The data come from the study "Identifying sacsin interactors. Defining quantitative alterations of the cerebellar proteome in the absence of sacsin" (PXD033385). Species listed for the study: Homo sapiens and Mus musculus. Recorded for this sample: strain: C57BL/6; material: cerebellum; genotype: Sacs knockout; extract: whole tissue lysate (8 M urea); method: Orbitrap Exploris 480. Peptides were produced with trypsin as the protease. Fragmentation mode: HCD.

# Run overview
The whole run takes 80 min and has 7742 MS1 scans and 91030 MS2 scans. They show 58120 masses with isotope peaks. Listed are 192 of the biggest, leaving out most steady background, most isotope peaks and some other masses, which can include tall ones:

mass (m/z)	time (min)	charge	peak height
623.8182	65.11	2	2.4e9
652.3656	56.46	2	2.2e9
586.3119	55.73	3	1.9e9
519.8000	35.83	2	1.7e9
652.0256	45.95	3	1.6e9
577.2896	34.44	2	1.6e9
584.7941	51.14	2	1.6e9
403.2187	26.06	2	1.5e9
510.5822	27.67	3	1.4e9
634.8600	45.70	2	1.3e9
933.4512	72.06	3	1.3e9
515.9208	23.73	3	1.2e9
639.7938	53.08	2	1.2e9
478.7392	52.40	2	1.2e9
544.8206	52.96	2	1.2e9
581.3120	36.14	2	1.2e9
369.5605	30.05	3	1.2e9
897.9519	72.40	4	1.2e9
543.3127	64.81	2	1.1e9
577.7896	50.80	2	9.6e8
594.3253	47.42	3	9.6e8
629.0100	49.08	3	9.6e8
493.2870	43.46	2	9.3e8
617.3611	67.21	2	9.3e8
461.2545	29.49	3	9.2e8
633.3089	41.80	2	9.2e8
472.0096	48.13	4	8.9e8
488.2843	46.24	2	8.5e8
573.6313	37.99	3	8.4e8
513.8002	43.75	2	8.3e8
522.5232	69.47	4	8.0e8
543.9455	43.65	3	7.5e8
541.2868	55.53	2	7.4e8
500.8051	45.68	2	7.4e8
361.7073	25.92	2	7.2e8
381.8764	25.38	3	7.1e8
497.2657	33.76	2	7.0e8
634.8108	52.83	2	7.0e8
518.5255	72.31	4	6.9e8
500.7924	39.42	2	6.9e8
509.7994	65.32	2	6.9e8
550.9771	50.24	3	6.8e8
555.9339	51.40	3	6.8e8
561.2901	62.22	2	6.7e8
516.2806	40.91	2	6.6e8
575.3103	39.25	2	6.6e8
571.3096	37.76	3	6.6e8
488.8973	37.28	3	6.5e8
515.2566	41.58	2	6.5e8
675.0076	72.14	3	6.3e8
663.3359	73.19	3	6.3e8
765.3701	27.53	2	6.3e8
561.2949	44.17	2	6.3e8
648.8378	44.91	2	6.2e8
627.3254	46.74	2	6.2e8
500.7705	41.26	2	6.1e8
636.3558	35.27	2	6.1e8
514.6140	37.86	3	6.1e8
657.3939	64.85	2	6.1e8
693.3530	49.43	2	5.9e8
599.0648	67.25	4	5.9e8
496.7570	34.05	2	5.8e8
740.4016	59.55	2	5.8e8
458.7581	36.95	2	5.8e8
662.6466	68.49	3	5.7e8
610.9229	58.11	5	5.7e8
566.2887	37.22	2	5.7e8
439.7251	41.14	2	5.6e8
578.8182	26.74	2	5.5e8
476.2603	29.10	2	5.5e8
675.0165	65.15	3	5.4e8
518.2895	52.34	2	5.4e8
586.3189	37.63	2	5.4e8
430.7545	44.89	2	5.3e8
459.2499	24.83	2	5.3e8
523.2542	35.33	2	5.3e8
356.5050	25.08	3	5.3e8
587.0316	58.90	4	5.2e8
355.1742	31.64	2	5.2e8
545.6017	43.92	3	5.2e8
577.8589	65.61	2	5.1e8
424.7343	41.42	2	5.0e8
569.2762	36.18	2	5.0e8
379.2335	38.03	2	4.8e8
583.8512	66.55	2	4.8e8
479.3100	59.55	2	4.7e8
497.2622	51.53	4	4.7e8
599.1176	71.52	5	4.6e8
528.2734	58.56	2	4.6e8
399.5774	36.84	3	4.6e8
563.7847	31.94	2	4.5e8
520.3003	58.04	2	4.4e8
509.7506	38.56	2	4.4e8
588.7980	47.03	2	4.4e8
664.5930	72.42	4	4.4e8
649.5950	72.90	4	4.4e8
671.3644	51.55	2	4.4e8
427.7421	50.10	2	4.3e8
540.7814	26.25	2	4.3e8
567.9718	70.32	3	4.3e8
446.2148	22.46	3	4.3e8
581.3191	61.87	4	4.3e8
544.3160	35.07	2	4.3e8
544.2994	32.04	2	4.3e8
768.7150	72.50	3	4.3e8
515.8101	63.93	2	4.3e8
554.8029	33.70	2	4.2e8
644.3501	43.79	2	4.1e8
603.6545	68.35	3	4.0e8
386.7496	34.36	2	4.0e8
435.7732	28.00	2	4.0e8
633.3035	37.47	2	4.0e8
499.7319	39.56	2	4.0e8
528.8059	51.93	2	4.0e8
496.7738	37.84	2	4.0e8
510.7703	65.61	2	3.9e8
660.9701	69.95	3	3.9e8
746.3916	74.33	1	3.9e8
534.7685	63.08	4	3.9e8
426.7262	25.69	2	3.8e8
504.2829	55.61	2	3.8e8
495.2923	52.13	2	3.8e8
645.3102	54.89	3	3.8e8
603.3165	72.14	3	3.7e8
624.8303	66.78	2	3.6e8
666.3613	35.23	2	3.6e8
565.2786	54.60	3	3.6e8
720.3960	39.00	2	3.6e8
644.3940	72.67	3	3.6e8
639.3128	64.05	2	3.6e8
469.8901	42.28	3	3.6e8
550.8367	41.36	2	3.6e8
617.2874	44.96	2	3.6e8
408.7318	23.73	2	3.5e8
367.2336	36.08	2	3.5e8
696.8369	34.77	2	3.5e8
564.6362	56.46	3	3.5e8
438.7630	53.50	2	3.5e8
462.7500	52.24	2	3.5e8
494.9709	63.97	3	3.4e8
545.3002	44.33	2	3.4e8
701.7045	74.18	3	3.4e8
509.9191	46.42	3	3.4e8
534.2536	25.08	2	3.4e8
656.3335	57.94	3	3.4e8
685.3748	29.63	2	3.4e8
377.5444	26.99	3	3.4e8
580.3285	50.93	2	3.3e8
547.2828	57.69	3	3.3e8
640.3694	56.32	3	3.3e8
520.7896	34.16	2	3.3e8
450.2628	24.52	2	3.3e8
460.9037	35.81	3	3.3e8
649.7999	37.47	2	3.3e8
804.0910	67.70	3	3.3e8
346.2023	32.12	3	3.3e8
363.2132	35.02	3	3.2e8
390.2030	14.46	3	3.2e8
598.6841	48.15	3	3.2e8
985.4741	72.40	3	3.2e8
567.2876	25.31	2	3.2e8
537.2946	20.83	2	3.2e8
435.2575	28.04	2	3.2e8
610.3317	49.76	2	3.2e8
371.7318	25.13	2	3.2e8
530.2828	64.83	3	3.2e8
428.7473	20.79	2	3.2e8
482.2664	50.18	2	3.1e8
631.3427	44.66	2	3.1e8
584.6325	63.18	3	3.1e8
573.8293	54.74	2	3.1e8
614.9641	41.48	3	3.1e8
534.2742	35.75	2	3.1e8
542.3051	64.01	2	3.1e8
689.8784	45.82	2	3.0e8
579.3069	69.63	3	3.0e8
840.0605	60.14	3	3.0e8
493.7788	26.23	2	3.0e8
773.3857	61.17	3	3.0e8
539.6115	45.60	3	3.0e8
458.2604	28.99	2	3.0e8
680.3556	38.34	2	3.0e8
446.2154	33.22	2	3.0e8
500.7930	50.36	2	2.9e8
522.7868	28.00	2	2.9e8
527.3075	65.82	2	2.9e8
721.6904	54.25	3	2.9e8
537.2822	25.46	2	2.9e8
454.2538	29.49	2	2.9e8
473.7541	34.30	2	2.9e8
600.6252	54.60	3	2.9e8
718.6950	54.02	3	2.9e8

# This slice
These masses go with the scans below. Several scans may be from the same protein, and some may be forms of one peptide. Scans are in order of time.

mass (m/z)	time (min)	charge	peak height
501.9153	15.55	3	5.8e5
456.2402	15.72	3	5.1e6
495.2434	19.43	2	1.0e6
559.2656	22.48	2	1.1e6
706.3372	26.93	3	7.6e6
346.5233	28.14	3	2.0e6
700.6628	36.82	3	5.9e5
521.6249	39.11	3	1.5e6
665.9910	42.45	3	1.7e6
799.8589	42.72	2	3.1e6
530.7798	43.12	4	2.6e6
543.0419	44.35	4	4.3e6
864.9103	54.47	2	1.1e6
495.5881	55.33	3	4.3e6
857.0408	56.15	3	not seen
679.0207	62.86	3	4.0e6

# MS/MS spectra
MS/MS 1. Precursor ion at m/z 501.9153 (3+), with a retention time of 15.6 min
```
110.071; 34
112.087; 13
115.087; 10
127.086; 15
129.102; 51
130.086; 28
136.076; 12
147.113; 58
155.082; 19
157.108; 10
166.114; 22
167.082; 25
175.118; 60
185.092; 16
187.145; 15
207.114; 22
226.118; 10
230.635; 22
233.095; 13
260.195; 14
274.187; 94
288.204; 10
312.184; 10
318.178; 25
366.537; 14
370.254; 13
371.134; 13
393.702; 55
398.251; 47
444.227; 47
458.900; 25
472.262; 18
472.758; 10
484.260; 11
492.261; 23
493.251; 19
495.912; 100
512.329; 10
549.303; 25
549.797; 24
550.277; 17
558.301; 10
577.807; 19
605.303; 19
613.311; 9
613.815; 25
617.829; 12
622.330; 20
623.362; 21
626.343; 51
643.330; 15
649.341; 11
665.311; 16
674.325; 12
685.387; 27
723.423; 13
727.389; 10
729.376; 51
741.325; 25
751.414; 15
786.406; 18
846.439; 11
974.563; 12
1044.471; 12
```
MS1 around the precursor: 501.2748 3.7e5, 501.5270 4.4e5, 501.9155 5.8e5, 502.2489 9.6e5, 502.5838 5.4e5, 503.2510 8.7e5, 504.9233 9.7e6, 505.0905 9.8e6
Leading candidate: EMQLRQEEERR, probability 0.99
From: Splicing factor, proline- and glutamine-rich (Sfpq, Q8VIJ6)
Assignments: 112.087 -> R-NH3 immonium, 157.108 -> y1-H2O, 166.114 -> y2++, 175.118 -> y1, 230.635 -> y3++, 233.095 -> a2, 371.134 -> b3-H2O, 393.702 -> b6++, 398.251 -> QLR internal, 458.900 -> y10+++, 493.251 -> y7-NH3++, 495.912 -> precursor-H2O+++, 549.303 -> y8-H2O++, 549.797 -> y8-NH3++, 558.301 -> y8++, 613.815 -> y9-NH3++, 622.330 -> y9++, 665.311 -> b10++, 786.406 -> b6, 1044.471 -> b8

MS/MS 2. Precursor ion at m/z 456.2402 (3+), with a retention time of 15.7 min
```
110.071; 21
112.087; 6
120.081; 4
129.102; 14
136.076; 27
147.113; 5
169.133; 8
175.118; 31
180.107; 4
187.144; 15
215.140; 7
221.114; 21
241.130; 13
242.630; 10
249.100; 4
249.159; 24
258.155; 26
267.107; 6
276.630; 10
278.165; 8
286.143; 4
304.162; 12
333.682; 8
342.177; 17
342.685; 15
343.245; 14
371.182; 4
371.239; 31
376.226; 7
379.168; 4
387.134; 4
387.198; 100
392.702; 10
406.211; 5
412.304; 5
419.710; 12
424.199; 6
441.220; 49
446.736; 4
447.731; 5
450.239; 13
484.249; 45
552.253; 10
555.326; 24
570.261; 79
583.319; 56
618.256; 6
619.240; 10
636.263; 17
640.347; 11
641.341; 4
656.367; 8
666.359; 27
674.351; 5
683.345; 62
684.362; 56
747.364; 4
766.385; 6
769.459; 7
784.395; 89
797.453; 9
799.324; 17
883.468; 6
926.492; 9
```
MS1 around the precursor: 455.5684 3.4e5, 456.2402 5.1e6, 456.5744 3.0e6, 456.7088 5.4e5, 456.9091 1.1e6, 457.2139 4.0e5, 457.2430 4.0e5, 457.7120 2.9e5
Leading candidate: RTEPVTLEHER, probability 0.99
From: Lysophosphatidylserine lipase ABHD12 (Abhd12, Q99LR1)
Assignments: 110.071 -> H immonium, 112.087 -> R-NH3 immonium, 175.118 -> y1, 187.144 -> TL-CO internal, 215.140 -> TL internal, 221.114 -> y3++, 241.130 -> b2-NH3, 242.630 -> b4++, 249.100 -> EH-H2O internal, 258.155 -> b2, 267.107 -> EH internal, 276.630 -> y4-H2O++, 304.162 -> y2, 333.682 -> b6-H2O++, 342.177 -> y5++, 342.685 -> b6++, 387.198 -> b3, 392.702 -> y6++, 424.199 -> y3-NH3, 441.220 -> y3, 450.239 -> precursor-H2O+++, 484.249 -> b4, 552.253 -> y4-H2O, 555.326 -> a5, 570.261 -> y4, 583.319 -> b5, 666.359 -> b6-H2O, 683.345 -> y5, 684.362 -> b6, 766.385 -> y6-H2O, 769.459 -> a7, 784.395 -> y6, 797.453 -> b7, 883.468 -> y7, 926.492 -> b8

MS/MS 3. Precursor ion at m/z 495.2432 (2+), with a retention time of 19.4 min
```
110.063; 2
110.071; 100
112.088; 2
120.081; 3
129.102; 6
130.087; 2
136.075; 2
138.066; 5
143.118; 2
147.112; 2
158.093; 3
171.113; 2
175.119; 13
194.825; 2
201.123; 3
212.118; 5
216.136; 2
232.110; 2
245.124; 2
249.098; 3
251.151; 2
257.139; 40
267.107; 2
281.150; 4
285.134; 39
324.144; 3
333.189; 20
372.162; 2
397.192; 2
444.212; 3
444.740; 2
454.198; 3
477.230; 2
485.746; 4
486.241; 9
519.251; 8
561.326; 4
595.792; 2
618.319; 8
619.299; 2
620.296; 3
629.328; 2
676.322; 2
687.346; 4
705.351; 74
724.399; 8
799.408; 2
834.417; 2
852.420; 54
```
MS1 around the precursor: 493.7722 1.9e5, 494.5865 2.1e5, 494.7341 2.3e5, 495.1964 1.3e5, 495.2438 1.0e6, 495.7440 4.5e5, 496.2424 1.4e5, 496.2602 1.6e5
Leading candidate: HFSVADASR, probability 0.99
From: Ubiquitin-like protein 4A (Ubl4a, P21126)
Assignments: 110.071 -> H immonium, 112.088 -> R-NH3 immonium, 120.081 -> F immonium, 143.118 -> VA-CO internal, 158.093 -> y1-NH3, 171.113 -> VA internal, 175.119 -> y1, 245.124 -> y2-NH3, 257.139 -> a2, 285.134 -> b2, 333.189 -> y3, 372.162 -> b3, 486.241 -> precursor-H2O++, 519.251 -> y5, 618.319 -> y6, 687.346 -> y7-H2O, 705.351 -> y7, 834.417 -> y8-H2O, 852.420 -> y8

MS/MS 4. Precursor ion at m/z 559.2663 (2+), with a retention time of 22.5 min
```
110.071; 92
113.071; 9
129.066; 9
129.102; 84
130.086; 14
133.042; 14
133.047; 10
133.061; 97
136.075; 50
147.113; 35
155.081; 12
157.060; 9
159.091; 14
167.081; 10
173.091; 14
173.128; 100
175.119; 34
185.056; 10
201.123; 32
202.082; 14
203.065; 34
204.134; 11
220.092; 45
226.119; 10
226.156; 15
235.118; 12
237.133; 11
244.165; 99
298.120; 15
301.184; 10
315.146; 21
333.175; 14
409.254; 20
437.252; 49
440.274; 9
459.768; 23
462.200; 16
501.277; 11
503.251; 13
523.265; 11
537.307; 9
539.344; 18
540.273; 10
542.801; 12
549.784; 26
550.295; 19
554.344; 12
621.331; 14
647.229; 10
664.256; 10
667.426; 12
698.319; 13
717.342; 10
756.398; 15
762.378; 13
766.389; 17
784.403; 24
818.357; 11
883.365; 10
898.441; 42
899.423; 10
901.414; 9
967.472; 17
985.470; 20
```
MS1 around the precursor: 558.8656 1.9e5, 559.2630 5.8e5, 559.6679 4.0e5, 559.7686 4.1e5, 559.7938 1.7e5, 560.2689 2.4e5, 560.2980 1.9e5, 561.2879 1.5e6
Leading candidate: none found

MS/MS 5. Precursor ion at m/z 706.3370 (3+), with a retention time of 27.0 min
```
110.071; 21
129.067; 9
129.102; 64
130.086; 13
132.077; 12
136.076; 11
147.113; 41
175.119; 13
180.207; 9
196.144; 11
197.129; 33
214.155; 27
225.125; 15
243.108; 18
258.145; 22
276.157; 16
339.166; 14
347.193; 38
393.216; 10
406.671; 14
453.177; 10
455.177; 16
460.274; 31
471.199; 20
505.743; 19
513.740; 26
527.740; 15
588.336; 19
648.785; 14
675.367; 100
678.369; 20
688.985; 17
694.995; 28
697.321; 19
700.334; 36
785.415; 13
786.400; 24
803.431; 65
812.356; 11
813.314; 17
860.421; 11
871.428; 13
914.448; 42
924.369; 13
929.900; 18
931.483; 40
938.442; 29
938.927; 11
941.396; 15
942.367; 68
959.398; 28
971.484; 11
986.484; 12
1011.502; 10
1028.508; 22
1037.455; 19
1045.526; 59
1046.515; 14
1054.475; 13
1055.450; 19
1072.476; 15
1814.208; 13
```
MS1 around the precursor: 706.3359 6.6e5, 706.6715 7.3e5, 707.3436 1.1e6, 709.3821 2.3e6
Leading candidate: QLDDKDDEINQQSQLAEK, probability 0.99
From: Kinesin heavy chain isoform 5C (Kif5c, P28738)
Assignments: 129.102 -> y1-H2O, 130.086 -> y1-NH3, 147.113 -> y1, 214.155 -> a2, 225.125 -> b2-NH3, 243.108 -> NQ internal, 258.145 -> y2-H2O, 276.157 -> y2, 339.166 -> b3-H2O, 347.193 -> y3, 393.216 -> y7-H2O++, 406.671 -> b7-H2O++, 455.177 -> b4-NH3, 460.274 -> y4, 471.199 -> b8-H2O++, 527.740 -> b9-H2O++, 588.336 -> y5, 648.785 -> b11-H2O++, 675.367 -> y6, 697.321 -> b6-H2O, 700.334 -> precursor-H2O+++, 785.415 -> y7-H2O, 786.400 -> y7-NH3, 803.431 -> y7, 813.314 -> b7-NH3, 914.448 -> y8-NH3, 931.483 -> y8, 938.442 -> y16++, 941.396 -> b8-H2O, 942.367 -> b8-NH3, 959.398 -> b8, 1028.508 -> y9-NH3, 1045.526 -> y9, 1054.475 -> b9-H2O, 1055.450 -> b9-NH3, 1072.476 -> b9

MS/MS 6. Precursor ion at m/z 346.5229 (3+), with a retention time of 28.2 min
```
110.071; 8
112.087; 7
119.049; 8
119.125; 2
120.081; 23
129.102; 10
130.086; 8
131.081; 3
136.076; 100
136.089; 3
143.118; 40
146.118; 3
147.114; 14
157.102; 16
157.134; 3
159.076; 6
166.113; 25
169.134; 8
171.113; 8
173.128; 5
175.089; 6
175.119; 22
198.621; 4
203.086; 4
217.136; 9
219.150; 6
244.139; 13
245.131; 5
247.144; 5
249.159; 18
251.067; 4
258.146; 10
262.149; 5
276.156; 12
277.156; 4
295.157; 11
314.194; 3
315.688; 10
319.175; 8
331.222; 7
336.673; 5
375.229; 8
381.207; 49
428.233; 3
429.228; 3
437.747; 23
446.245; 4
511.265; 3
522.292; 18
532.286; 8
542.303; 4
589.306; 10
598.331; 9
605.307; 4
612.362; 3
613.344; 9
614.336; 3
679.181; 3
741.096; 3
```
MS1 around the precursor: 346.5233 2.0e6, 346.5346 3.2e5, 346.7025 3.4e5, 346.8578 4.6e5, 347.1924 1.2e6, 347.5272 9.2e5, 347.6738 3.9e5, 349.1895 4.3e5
Leading candidate: YLMAIDRR, probability 0.99
From: N6-Methyl-AMP deaminase (Mapda, Q80SY6)
Assignments: 112.087 -> R-NH3 immonium, 136.076 -> Y immonium, 166.113 -> y2++, 175.089 -> MA-CO internal, 175.119 -> y1, 203.086 -> MA internal, 217.136 -> LM-CO internal, 245.131 -> LM internal, 249.159 -> a2, 277.156 -> b2, 314.194 -> y2-NH3, 315.688 -> y5++, 331.222 -> y2, 381.207 -> y6++, 428.233 -> y3-H2O, 429.228 -> y3-NH3, 437.747 -> y7++, 446.245 -> y3, 542.303 -> y4-NH3, 612.362 -> y5-H2O, 613.344 -> y5-NH3

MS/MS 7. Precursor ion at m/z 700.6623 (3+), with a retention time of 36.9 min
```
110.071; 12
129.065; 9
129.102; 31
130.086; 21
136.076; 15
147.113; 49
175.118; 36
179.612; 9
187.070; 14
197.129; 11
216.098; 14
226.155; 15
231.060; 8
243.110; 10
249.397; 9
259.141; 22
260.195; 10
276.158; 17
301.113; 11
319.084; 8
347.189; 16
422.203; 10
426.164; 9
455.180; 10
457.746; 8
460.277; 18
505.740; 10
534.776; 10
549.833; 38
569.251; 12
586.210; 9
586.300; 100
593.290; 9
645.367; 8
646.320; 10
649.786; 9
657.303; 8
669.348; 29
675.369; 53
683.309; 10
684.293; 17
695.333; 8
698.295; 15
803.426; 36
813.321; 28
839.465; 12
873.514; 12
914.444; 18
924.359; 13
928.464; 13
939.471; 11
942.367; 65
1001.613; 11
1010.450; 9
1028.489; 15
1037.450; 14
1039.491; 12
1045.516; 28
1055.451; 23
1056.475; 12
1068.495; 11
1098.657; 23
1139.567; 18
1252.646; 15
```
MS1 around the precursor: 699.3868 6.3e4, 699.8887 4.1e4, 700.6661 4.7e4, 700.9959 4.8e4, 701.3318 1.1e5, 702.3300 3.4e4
Against scan 5, the neutral mass is about 17.02 Da lighter. The peaks in common include that scan's y1, y2, y3, y4, y6, y7 and y9. Moved by the same mass: scan 5's b8 to 942.367, b9 to 1055.451.
Leading candidate: (pyro)-QLDDKDDEINQQSQLAEK, probability 0.99
From: Kinesin heavy chain isoform 5C (Kif5c, P28738)
Assignments: 129.102 -> y1-H2O, 130.086 -> y1-NH3, 147.113 -> y1, 197.129 -> a2, 276.158 -> y2, 347.189 -> y3, 455.180 -> b4, 460.277 -> y4, 675.369 -> y6, 698.295 -> b6, 803.426 -> y7, 813.321 -> b7, 914.444 -> y8-NH3, 924.359 -> b8-H2O, 942.367 -> b8, 1028.489 -> y9-NH3, 1037.450 -> b9-H2O, 1045.516 -> y9, 1055.451 -> b9

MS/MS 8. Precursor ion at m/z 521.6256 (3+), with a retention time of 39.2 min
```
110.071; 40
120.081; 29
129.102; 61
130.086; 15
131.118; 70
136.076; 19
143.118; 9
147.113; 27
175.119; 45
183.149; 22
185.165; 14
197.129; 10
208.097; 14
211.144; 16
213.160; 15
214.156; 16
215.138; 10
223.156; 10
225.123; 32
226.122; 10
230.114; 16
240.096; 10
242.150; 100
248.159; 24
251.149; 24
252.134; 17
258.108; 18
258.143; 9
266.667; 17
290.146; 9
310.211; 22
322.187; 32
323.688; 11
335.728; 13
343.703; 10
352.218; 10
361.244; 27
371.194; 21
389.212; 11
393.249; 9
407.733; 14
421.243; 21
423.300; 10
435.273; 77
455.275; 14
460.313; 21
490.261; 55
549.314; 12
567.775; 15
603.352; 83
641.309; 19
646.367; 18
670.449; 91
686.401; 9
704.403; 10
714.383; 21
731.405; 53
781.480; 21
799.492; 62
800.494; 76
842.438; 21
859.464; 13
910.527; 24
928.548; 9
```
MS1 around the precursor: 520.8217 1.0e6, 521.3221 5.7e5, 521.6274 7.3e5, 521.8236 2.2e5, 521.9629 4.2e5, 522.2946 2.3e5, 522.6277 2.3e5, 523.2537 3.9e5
Leading candidate: HLAIPATQQLTVDR, probability 0.99
From: Nidogen-2 (Nid2, O88322)
Assignments: 110.071 -> H immonium, 175.119 -> y1, 223.156 -> a2, 251.149 -> b2, 266.667 -> b5++, 290.146 -> y2, 322.187 -> b3, 343.703 -> b7-H2O++, 389.212 -> y3, 407.733 -> b8-H2O++, 435.273 -> b4, 490.261 -> y4, 603.352 -> b6, 686.401 -> b7-H2O, 704.403 -> b7, 714.383 -> y6-NH3, 731.405 -> y6, 842.438 -> y7-NH3, 859.464 -> y7
Probable co-eluting peptide: LQEPIVLTK (2+), giving 147.113 -> y1, 242.150 -> b2, 248.159 -> y2, 361.244 -> y3, 371.194 -> b3, 460.313 -> y4, 670.449 -> y6, 799.492 -> y7

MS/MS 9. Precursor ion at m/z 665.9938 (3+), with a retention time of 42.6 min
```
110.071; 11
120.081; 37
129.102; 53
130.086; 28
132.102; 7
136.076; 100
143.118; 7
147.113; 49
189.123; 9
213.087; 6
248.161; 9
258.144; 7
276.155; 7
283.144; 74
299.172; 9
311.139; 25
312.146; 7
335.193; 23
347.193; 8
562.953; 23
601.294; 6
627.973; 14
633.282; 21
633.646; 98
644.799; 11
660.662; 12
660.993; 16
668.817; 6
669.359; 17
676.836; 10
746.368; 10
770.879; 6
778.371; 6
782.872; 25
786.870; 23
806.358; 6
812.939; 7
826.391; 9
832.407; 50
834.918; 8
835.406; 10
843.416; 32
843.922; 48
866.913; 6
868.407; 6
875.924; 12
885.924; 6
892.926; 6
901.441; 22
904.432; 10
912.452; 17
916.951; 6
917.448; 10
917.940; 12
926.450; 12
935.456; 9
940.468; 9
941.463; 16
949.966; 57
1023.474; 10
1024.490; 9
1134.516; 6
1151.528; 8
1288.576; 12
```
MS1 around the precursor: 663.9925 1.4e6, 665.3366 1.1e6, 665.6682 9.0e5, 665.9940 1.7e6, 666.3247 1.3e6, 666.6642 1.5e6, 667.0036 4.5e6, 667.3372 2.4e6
Leading candidate: YFLGQVHQNYIGNDAEK, probability 0.90
From: GTPase-activating Rap/Ran-GAP domain-like protein 3 (Garnl3, Q3V0G7)
Assignments: 110.071 -> H immonium, 120.081 -> F immonium, 129.102 -> y1-H2O, 130.086 -> y1-NH3, 136.076 -> Y immonium, 147.113 -> y1, 258.144 -> y2-H2O, 276.155 -> y2, 283.144 -> a2, 299.172 -> LGQ internal, 311.139 -> b2, 347.193 -> y3, 633.282 -> y6, 644.799 -> y11++, 746.368 -> y7, 786.870 -> y14++, 843.416 -> y15++, 843.922 -> y15++ M+1, 916.951 -> y16++, 917.448 -> y16++ M+1, 1023.474 -> y9, 1151.528 -> y10

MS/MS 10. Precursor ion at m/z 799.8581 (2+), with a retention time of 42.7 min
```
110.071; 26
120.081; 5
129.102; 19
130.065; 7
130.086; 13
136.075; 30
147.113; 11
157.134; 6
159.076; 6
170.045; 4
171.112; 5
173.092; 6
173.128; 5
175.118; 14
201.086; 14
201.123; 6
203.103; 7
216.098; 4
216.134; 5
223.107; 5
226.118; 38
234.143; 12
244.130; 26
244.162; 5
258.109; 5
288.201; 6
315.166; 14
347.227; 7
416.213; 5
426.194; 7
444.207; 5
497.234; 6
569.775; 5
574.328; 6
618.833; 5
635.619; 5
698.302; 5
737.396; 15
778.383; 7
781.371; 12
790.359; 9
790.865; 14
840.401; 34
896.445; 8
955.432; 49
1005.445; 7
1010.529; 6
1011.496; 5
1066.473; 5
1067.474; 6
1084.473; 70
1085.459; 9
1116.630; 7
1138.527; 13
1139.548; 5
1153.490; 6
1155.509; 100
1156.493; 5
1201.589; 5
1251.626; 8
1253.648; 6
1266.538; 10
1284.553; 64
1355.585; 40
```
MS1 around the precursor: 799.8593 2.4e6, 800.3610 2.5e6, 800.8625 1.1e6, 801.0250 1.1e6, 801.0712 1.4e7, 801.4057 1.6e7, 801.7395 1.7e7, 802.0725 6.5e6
Leading candidate: GSVAEAEDCYNTALR, probability 0.99
From: UDP-N-acetylglucosamine--peptide N-acetylglucosaminyltransferase 110 kDa subunit (Ogt, Q8CGY8)
Assignments: 136.075 -> Y immonium, 171.112 -> VA internal, 173.092 -> TA internal, 175.118 -> y1, 201.086 -> AE internal, 216.098 -> NT internal, 216.134 -> a3, 226.118 -> b3-H2O, 244.130 -> b3, 288.201 -> y2, 315.166 -> b4, 416.213 -> a5, 426.194 -> b5-H2O, 444.207 -> b5, 497.234 -> b6-H2O, 574.328 -> y5, 737.396 -> y6, 790.865 -> precursor-H2O++, 840.401 -> y7, 955.432 -> y8, 1066.473 -> y9-H2O, 1067.474 -> y9-H2O M+1, 1084.473 -> y9, 1155.509 -> y10, 1266.538 -> y11-H2O, 1284.553 -> y11, 1355.585 -> y12

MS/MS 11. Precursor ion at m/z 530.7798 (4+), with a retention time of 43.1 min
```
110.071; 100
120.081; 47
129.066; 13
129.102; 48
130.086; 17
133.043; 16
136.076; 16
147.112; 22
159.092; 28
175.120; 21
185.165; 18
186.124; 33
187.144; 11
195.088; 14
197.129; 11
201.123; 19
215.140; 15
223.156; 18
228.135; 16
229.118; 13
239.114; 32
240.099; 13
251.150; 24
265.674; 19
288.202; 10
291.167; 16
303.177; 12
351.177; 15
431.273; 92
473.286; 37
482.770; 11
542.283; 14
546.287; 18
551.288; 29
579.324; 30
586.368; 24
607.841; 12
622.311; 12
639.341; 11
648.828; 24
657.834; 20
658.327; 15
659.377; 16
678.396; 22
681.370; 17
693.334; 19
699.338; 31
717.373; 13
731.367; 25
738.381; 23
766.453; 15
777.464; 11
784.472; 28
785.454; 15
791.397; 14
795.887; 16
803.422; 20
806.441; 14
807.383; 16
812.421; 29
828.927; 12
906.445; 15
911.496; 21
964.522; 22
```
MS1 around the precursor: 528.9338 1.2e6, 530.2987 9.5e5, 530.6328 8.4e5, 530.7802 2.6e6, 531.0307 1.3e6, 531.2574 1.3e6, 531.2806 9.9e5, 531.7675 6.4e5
Leading candidate: NVHINDNVLHSAFEVGARK, probability 0.99
From: GDP-L-fucose synthase (Gfus, P23591)
Assignments: 110.071 -> H immonium, 120.081 -> F immonium, 129.066 -> GA internal, 129.102 -> y1-H2O, 130.086 -> y1-NH3, 147.112 -> y1, 186.124 -> a2, 201.123 -> EV-CO internal, 223.156 -> HI-CO internal, 228.135 -> IN internal, 229.118 -> EV internal, 251.150 -> HI internal, 265.674 -> y5++, 351.177 -> b3, 431.273 -> y4, 482.770 -> y9++, 542.283 -> y10-H2O++, 551.288 -> y10++, 607.841 -> y11++, 622.311 -> b11++, 648.828 -> b12-H2O++, 657.834 -> b12++, 659.377 -> y6, 693.334 -> b6, 731.367 -> b13++, 795.887 -> b14++, 806.441 -> y7, 807.383 -> b7, 828.927 -> y15++, 906.445 -> b8, 964.522 -> y9

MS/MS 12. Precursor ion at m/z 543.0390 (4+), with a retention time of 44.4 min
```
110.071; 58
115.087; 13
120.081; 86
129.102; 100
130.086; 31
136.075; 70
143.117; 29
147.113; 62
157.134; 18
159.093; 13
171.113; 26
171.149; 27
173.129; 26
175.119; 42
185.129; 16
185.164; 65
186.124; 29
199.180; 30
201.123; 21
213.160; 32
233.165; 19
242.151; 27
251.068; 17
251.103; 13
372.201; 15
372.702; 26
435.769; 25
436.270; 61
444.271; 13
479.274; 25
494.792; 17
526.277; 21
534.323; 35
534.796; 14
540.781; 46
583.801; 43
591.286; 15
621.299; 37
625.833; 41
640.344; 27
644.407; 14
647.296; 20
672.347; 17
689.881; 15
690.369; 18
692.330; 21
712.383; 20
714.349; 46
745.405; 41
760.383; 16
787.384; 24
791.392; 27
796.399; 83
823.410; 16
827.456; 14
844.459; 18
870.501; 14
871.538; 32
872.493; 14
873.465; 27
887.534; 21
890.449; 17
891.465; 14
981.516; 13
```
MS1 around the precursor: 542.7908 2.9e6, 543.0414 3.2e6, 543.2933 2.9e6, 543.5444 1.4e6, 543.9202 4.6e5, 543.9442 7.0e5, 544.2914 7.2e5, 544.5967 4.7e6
Leading candidate: FKGEETVVIGQGKPYVFDR, probability 0.90
From: Kinesin heavy chain isoform 5C (Kif5c, P28738)
Assignments: 120.081 -> F immonium, 136.075 -> Y immonium, 175.119 -> y1, 583.801 -> y10++, 640.344 -> y11++, 689.881 -> y12++, 692.330 -> b6, 791.392 -> b7, 796.399 -> y6, 981.516 -> y8

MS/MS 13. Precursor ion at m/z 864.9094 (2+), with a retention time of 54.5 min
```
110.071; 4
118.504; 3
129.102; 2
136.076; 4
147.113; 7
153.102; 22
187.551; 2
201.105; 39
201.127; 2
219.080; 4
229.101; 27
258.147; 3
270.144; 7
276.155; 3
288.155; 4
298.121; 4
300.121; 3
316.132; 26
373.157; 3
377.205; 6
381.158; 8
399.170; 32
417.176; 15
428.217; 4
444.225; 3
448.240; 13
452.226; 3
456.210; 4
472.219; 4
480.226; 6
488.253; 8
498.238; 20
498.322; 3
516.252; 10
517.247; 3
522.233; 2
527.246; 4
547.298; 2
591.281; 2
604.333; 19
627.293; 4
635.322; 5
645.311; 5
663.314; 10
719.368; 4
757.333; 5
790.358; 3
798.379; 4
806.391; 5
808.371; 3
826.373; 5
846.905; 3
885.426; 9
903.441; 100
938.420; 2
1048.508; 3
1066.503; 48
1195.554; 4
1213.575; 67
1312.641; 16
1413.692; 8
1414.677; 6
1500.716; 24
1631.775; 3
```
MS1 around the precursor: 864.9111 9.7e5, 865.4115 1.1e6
Leading candidate: PMSTVFYPSDGVATEK, probability 0.99
From: Transketolase (Tkt, P40142)
Assignments: 129.102 -> y1-H2O, 136.076 -> Y immonium, 147.113 -> y1, 201.105 -> a2, 219.080 -> MS internal, 229.101 -> b2, 258.147 -> y2-H2O, 270.144 -> STV-H2O internal, 276.155 -> y2, 288.155 -> STV internal, 298.121 -> b3-H2O, 300.121 -> PSD internal, 316.132 -> b3, 377.205 -> y3, 399.170 -> b4-H2O, 417.176 -> b4, 448.240 -> y4, 452.226 -> y9++, 456.210 -> PSDGV internal, 488.253 -> a5, 498.238 -> b5-H2O, 516.252 -> b5, 527.246 -> PSDGVA internal, 547.298 -> y5, 604.333 -> y6, 635.322 -> a6, 645.311 -> b6-H2O, 663.314 -> b6, 719.368 -> y7, 806.391 -> y8, 808.371 -> b7-H2O, 826.373 -> b7, 885.426 -> y9-H2O, 903.441 -> y9, 1048.508 -> y10-H2O, 1066.503 -> y10, 1195.554 -> y11-H2O, 1213.575 -> y11, 1312.641 -> y12, 1413.692 -> y13, 1500.716 -> y14, 1631.775 -> y15

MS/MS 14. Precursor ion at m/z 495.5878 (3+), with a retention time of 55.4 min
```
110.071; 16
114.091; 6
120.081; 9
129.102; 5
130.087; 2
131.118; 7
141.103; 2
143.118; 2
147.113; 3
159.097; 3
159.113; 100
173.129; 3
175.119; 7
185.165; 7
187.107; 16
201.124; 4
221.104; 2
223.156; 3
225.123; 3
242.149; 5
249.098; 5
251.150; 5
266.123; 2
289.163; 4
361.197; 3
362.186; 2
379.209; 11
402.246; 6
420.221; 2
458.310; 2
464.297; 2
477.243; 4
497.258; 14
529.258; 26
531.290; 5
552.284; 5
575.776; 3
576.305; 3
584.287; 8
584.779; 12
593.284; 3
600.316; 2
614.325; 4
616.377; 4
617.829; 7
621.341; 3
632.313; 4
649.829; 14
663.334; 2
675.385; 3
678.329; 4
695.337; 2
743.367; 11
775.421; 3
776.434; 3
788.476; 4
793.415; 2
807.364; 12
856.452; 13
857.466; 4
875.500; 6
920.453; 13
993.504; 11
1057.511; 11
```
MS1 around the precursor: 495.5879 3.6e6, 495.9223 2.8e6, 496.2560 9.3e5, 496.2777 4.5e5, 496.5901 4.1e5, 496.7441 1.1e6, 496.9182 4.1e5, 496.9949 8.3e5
Leading candidate: SVLQHLEM(ox)ELNR, probability 0.99
From: Kinesin heavy chain isoform 5C (Kif5c, P28738)
Assignments: 110.071 -> H immonium, 159.113 -> a2, 175.119 -> y1, 187.107 -> b2, 223.156 -> HL-CO internal, 242.149 -> LQ internal, 251.150 -> HL internal, 266.123 -> QH internal, 289.163 -> y2, 379.209 -> LQH internal, 402.246 -> y3, 497.258 -> y8-CH4SO++, 529.258 -> y8++, 531.290 -> y4, 584.287 -> y9-H2O++, 584.779 -> y9-NH3++, 593.284 -> y9++, 614.325 -> y5-CH4SO, 617.829 -> y10-CH4SO++, 649.829 -> y10++, 678.329 -> y5, 743.367 -> y6-CH4SO, 807.364 -> y6, 856.452 -> y7-CH4SO, 920.453 -> y7, 1057.511 -> y8

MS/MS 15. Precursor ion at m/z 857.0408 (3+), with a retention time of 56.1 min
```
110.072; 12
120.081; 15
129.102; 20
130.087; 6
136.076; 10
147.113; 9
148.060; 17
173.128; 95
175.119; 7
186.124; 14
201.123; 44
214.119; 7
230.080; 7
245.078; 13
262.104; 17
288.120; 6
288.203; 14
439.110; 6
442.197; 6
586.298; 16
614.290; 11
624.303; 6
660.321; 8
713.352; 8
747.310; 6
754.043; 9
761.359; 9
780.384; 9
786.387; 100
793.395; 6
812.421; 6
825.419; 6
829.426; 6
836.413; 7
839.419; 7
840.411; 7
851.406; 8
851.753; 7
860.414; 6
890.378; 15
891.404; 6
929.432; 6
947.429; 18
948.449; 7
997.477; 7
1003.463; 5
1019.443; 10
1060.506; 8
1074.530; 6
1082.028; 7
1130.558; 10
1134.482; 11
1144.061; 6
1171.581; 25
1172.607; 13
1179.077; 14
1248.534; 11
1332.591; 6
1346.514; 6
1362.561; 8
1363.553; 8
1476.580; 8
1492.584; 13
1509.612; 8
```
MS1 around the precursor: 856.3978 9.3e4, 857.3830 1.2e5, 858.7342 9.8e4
Leading candidate: SLGDSSLATDLPSAKDDFEEDNNE, probability 0.90
From: Isoform 3 of Ankyrin-2 (Ank2, Q8C8R3-3)
Assignments: 120.081 -> F immonium, 148.060 -> y1, 173.128 -> a2, 201.123 -> b2, 245.078 -> y2-NH3, 262.104 -> y2, 288.120 -> ATD internal, 442.197 -> b5-H2O, 660.321 -> b7, 713.352 -> b8-H2O, 929.432 -> b10-H2O, 947.429 -> b10, 1060.506 -> b11, 1492.584 -> y13-NH3, 1509.612 -> y13

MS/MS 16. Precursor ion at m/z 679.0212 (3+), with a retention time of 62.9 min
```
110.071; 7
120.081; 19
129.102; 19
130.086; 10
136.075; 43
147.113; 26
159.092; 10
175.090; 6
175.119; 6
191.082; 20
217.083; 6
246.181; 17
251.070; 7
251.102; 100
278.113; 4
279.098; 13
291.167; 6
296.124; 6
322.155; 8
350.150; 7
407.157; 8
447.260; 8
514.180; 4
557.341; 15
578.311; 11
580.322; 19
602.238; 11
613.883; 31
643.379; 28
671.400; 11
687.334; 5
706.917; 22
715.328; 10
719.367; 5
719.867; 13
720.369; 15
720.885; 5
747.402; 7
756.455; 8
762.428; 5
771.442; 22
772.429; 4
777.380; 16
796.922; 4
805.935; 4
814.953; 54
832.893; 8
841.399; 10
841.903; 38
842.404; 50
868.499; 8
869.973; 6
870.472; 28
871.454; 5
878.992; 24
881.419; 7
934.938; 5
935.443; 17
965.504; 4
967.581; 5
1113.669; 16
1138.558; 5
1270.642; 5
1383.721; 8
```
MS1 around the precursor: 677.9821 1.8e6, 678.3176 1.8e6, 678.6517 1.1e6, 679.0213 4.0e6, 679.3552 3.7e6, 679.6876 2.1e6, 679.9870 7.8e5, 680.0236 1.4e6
Leading candidate: DYQSEADLPIRSPFGIVK, probability 0.99
From: Zinc finger protein 638 (Znf638, Q61464)
Assignments: 120.081 -> F immonium, 129.102 -> y1-H2O, 130.086 -> y1-NH3, 136.075 -> Y immonium, 147.113 -> y1, 217.083 -> SE internal, 246.181 -> y2, 251.102 -> a2, 279.098 -> b2, 407.157 -> b3, 557.341 -> y10++, 613.883 -> y11++, 643.379 -> y6-NH3, 671.400 -> y12++, 706.917 -> y13++, 762.428 -> y14-H2O++, 771.442 -> y14++, 805.935 -> y15-H2O++, 814.953 -> y15++, 869.973 -> y16-H2O++, 870.472 -> y16-NH3++, 878.992 -> y16++, 1113.669 -> y10

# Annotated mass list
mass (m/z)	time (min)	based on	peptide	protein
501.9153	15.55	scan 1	EMQLRQEEERR	Sfpq
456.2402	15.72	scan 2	RTEPVTLEHER	Abhd12
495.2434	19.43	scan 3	HFSVADASR	Ubl4a
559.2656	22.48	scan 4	no label	-
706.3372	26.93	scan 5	QLDDKDDEINQQSQLAEK	Kif5c
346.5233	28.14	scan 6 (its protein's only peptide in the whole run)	YLMAIDRR	Mapda (rests on one peptide)
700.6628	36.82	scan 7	(pyro)-QLDDKDDEINQQSQLAEK	Kif5c
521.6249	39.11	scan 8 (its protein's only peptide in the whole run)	HLAIPATQQLTVDR	Nid2 (rests on one peptide)
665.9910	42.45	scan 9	YFLGQVHQNYIGNDAEK	Garnl3
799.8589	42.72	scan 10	GSVAEAEDCYNTALR	Ogt
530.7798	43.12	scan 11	NVHINDNVLHSAFEVGARK	Gfus
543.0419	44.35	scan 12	FKGEETVVIGQGKPYVFDR	Kif5c
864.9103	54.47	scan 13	PMSTVFYPSDGVATEK	Tkt
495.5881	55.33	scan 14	SVLQHLEM(ox)ELNR	Kif5c
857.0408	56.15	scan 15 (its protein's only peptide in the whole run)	SLGDSSLATDLPSAKDDFEEDNNE	Ank2 (rests on one peptide)
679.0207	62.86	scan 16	DYQSEADLPIRSPFGIVK	Znf638

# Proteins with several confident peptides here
- Scans 5, 7, 12 and 14: 3 peptides of Kinesin heavy chain isoform 5C (Kif5c, P28738). These scans cover residues 33-51, 358-369 and 426-443 of its 956 residues.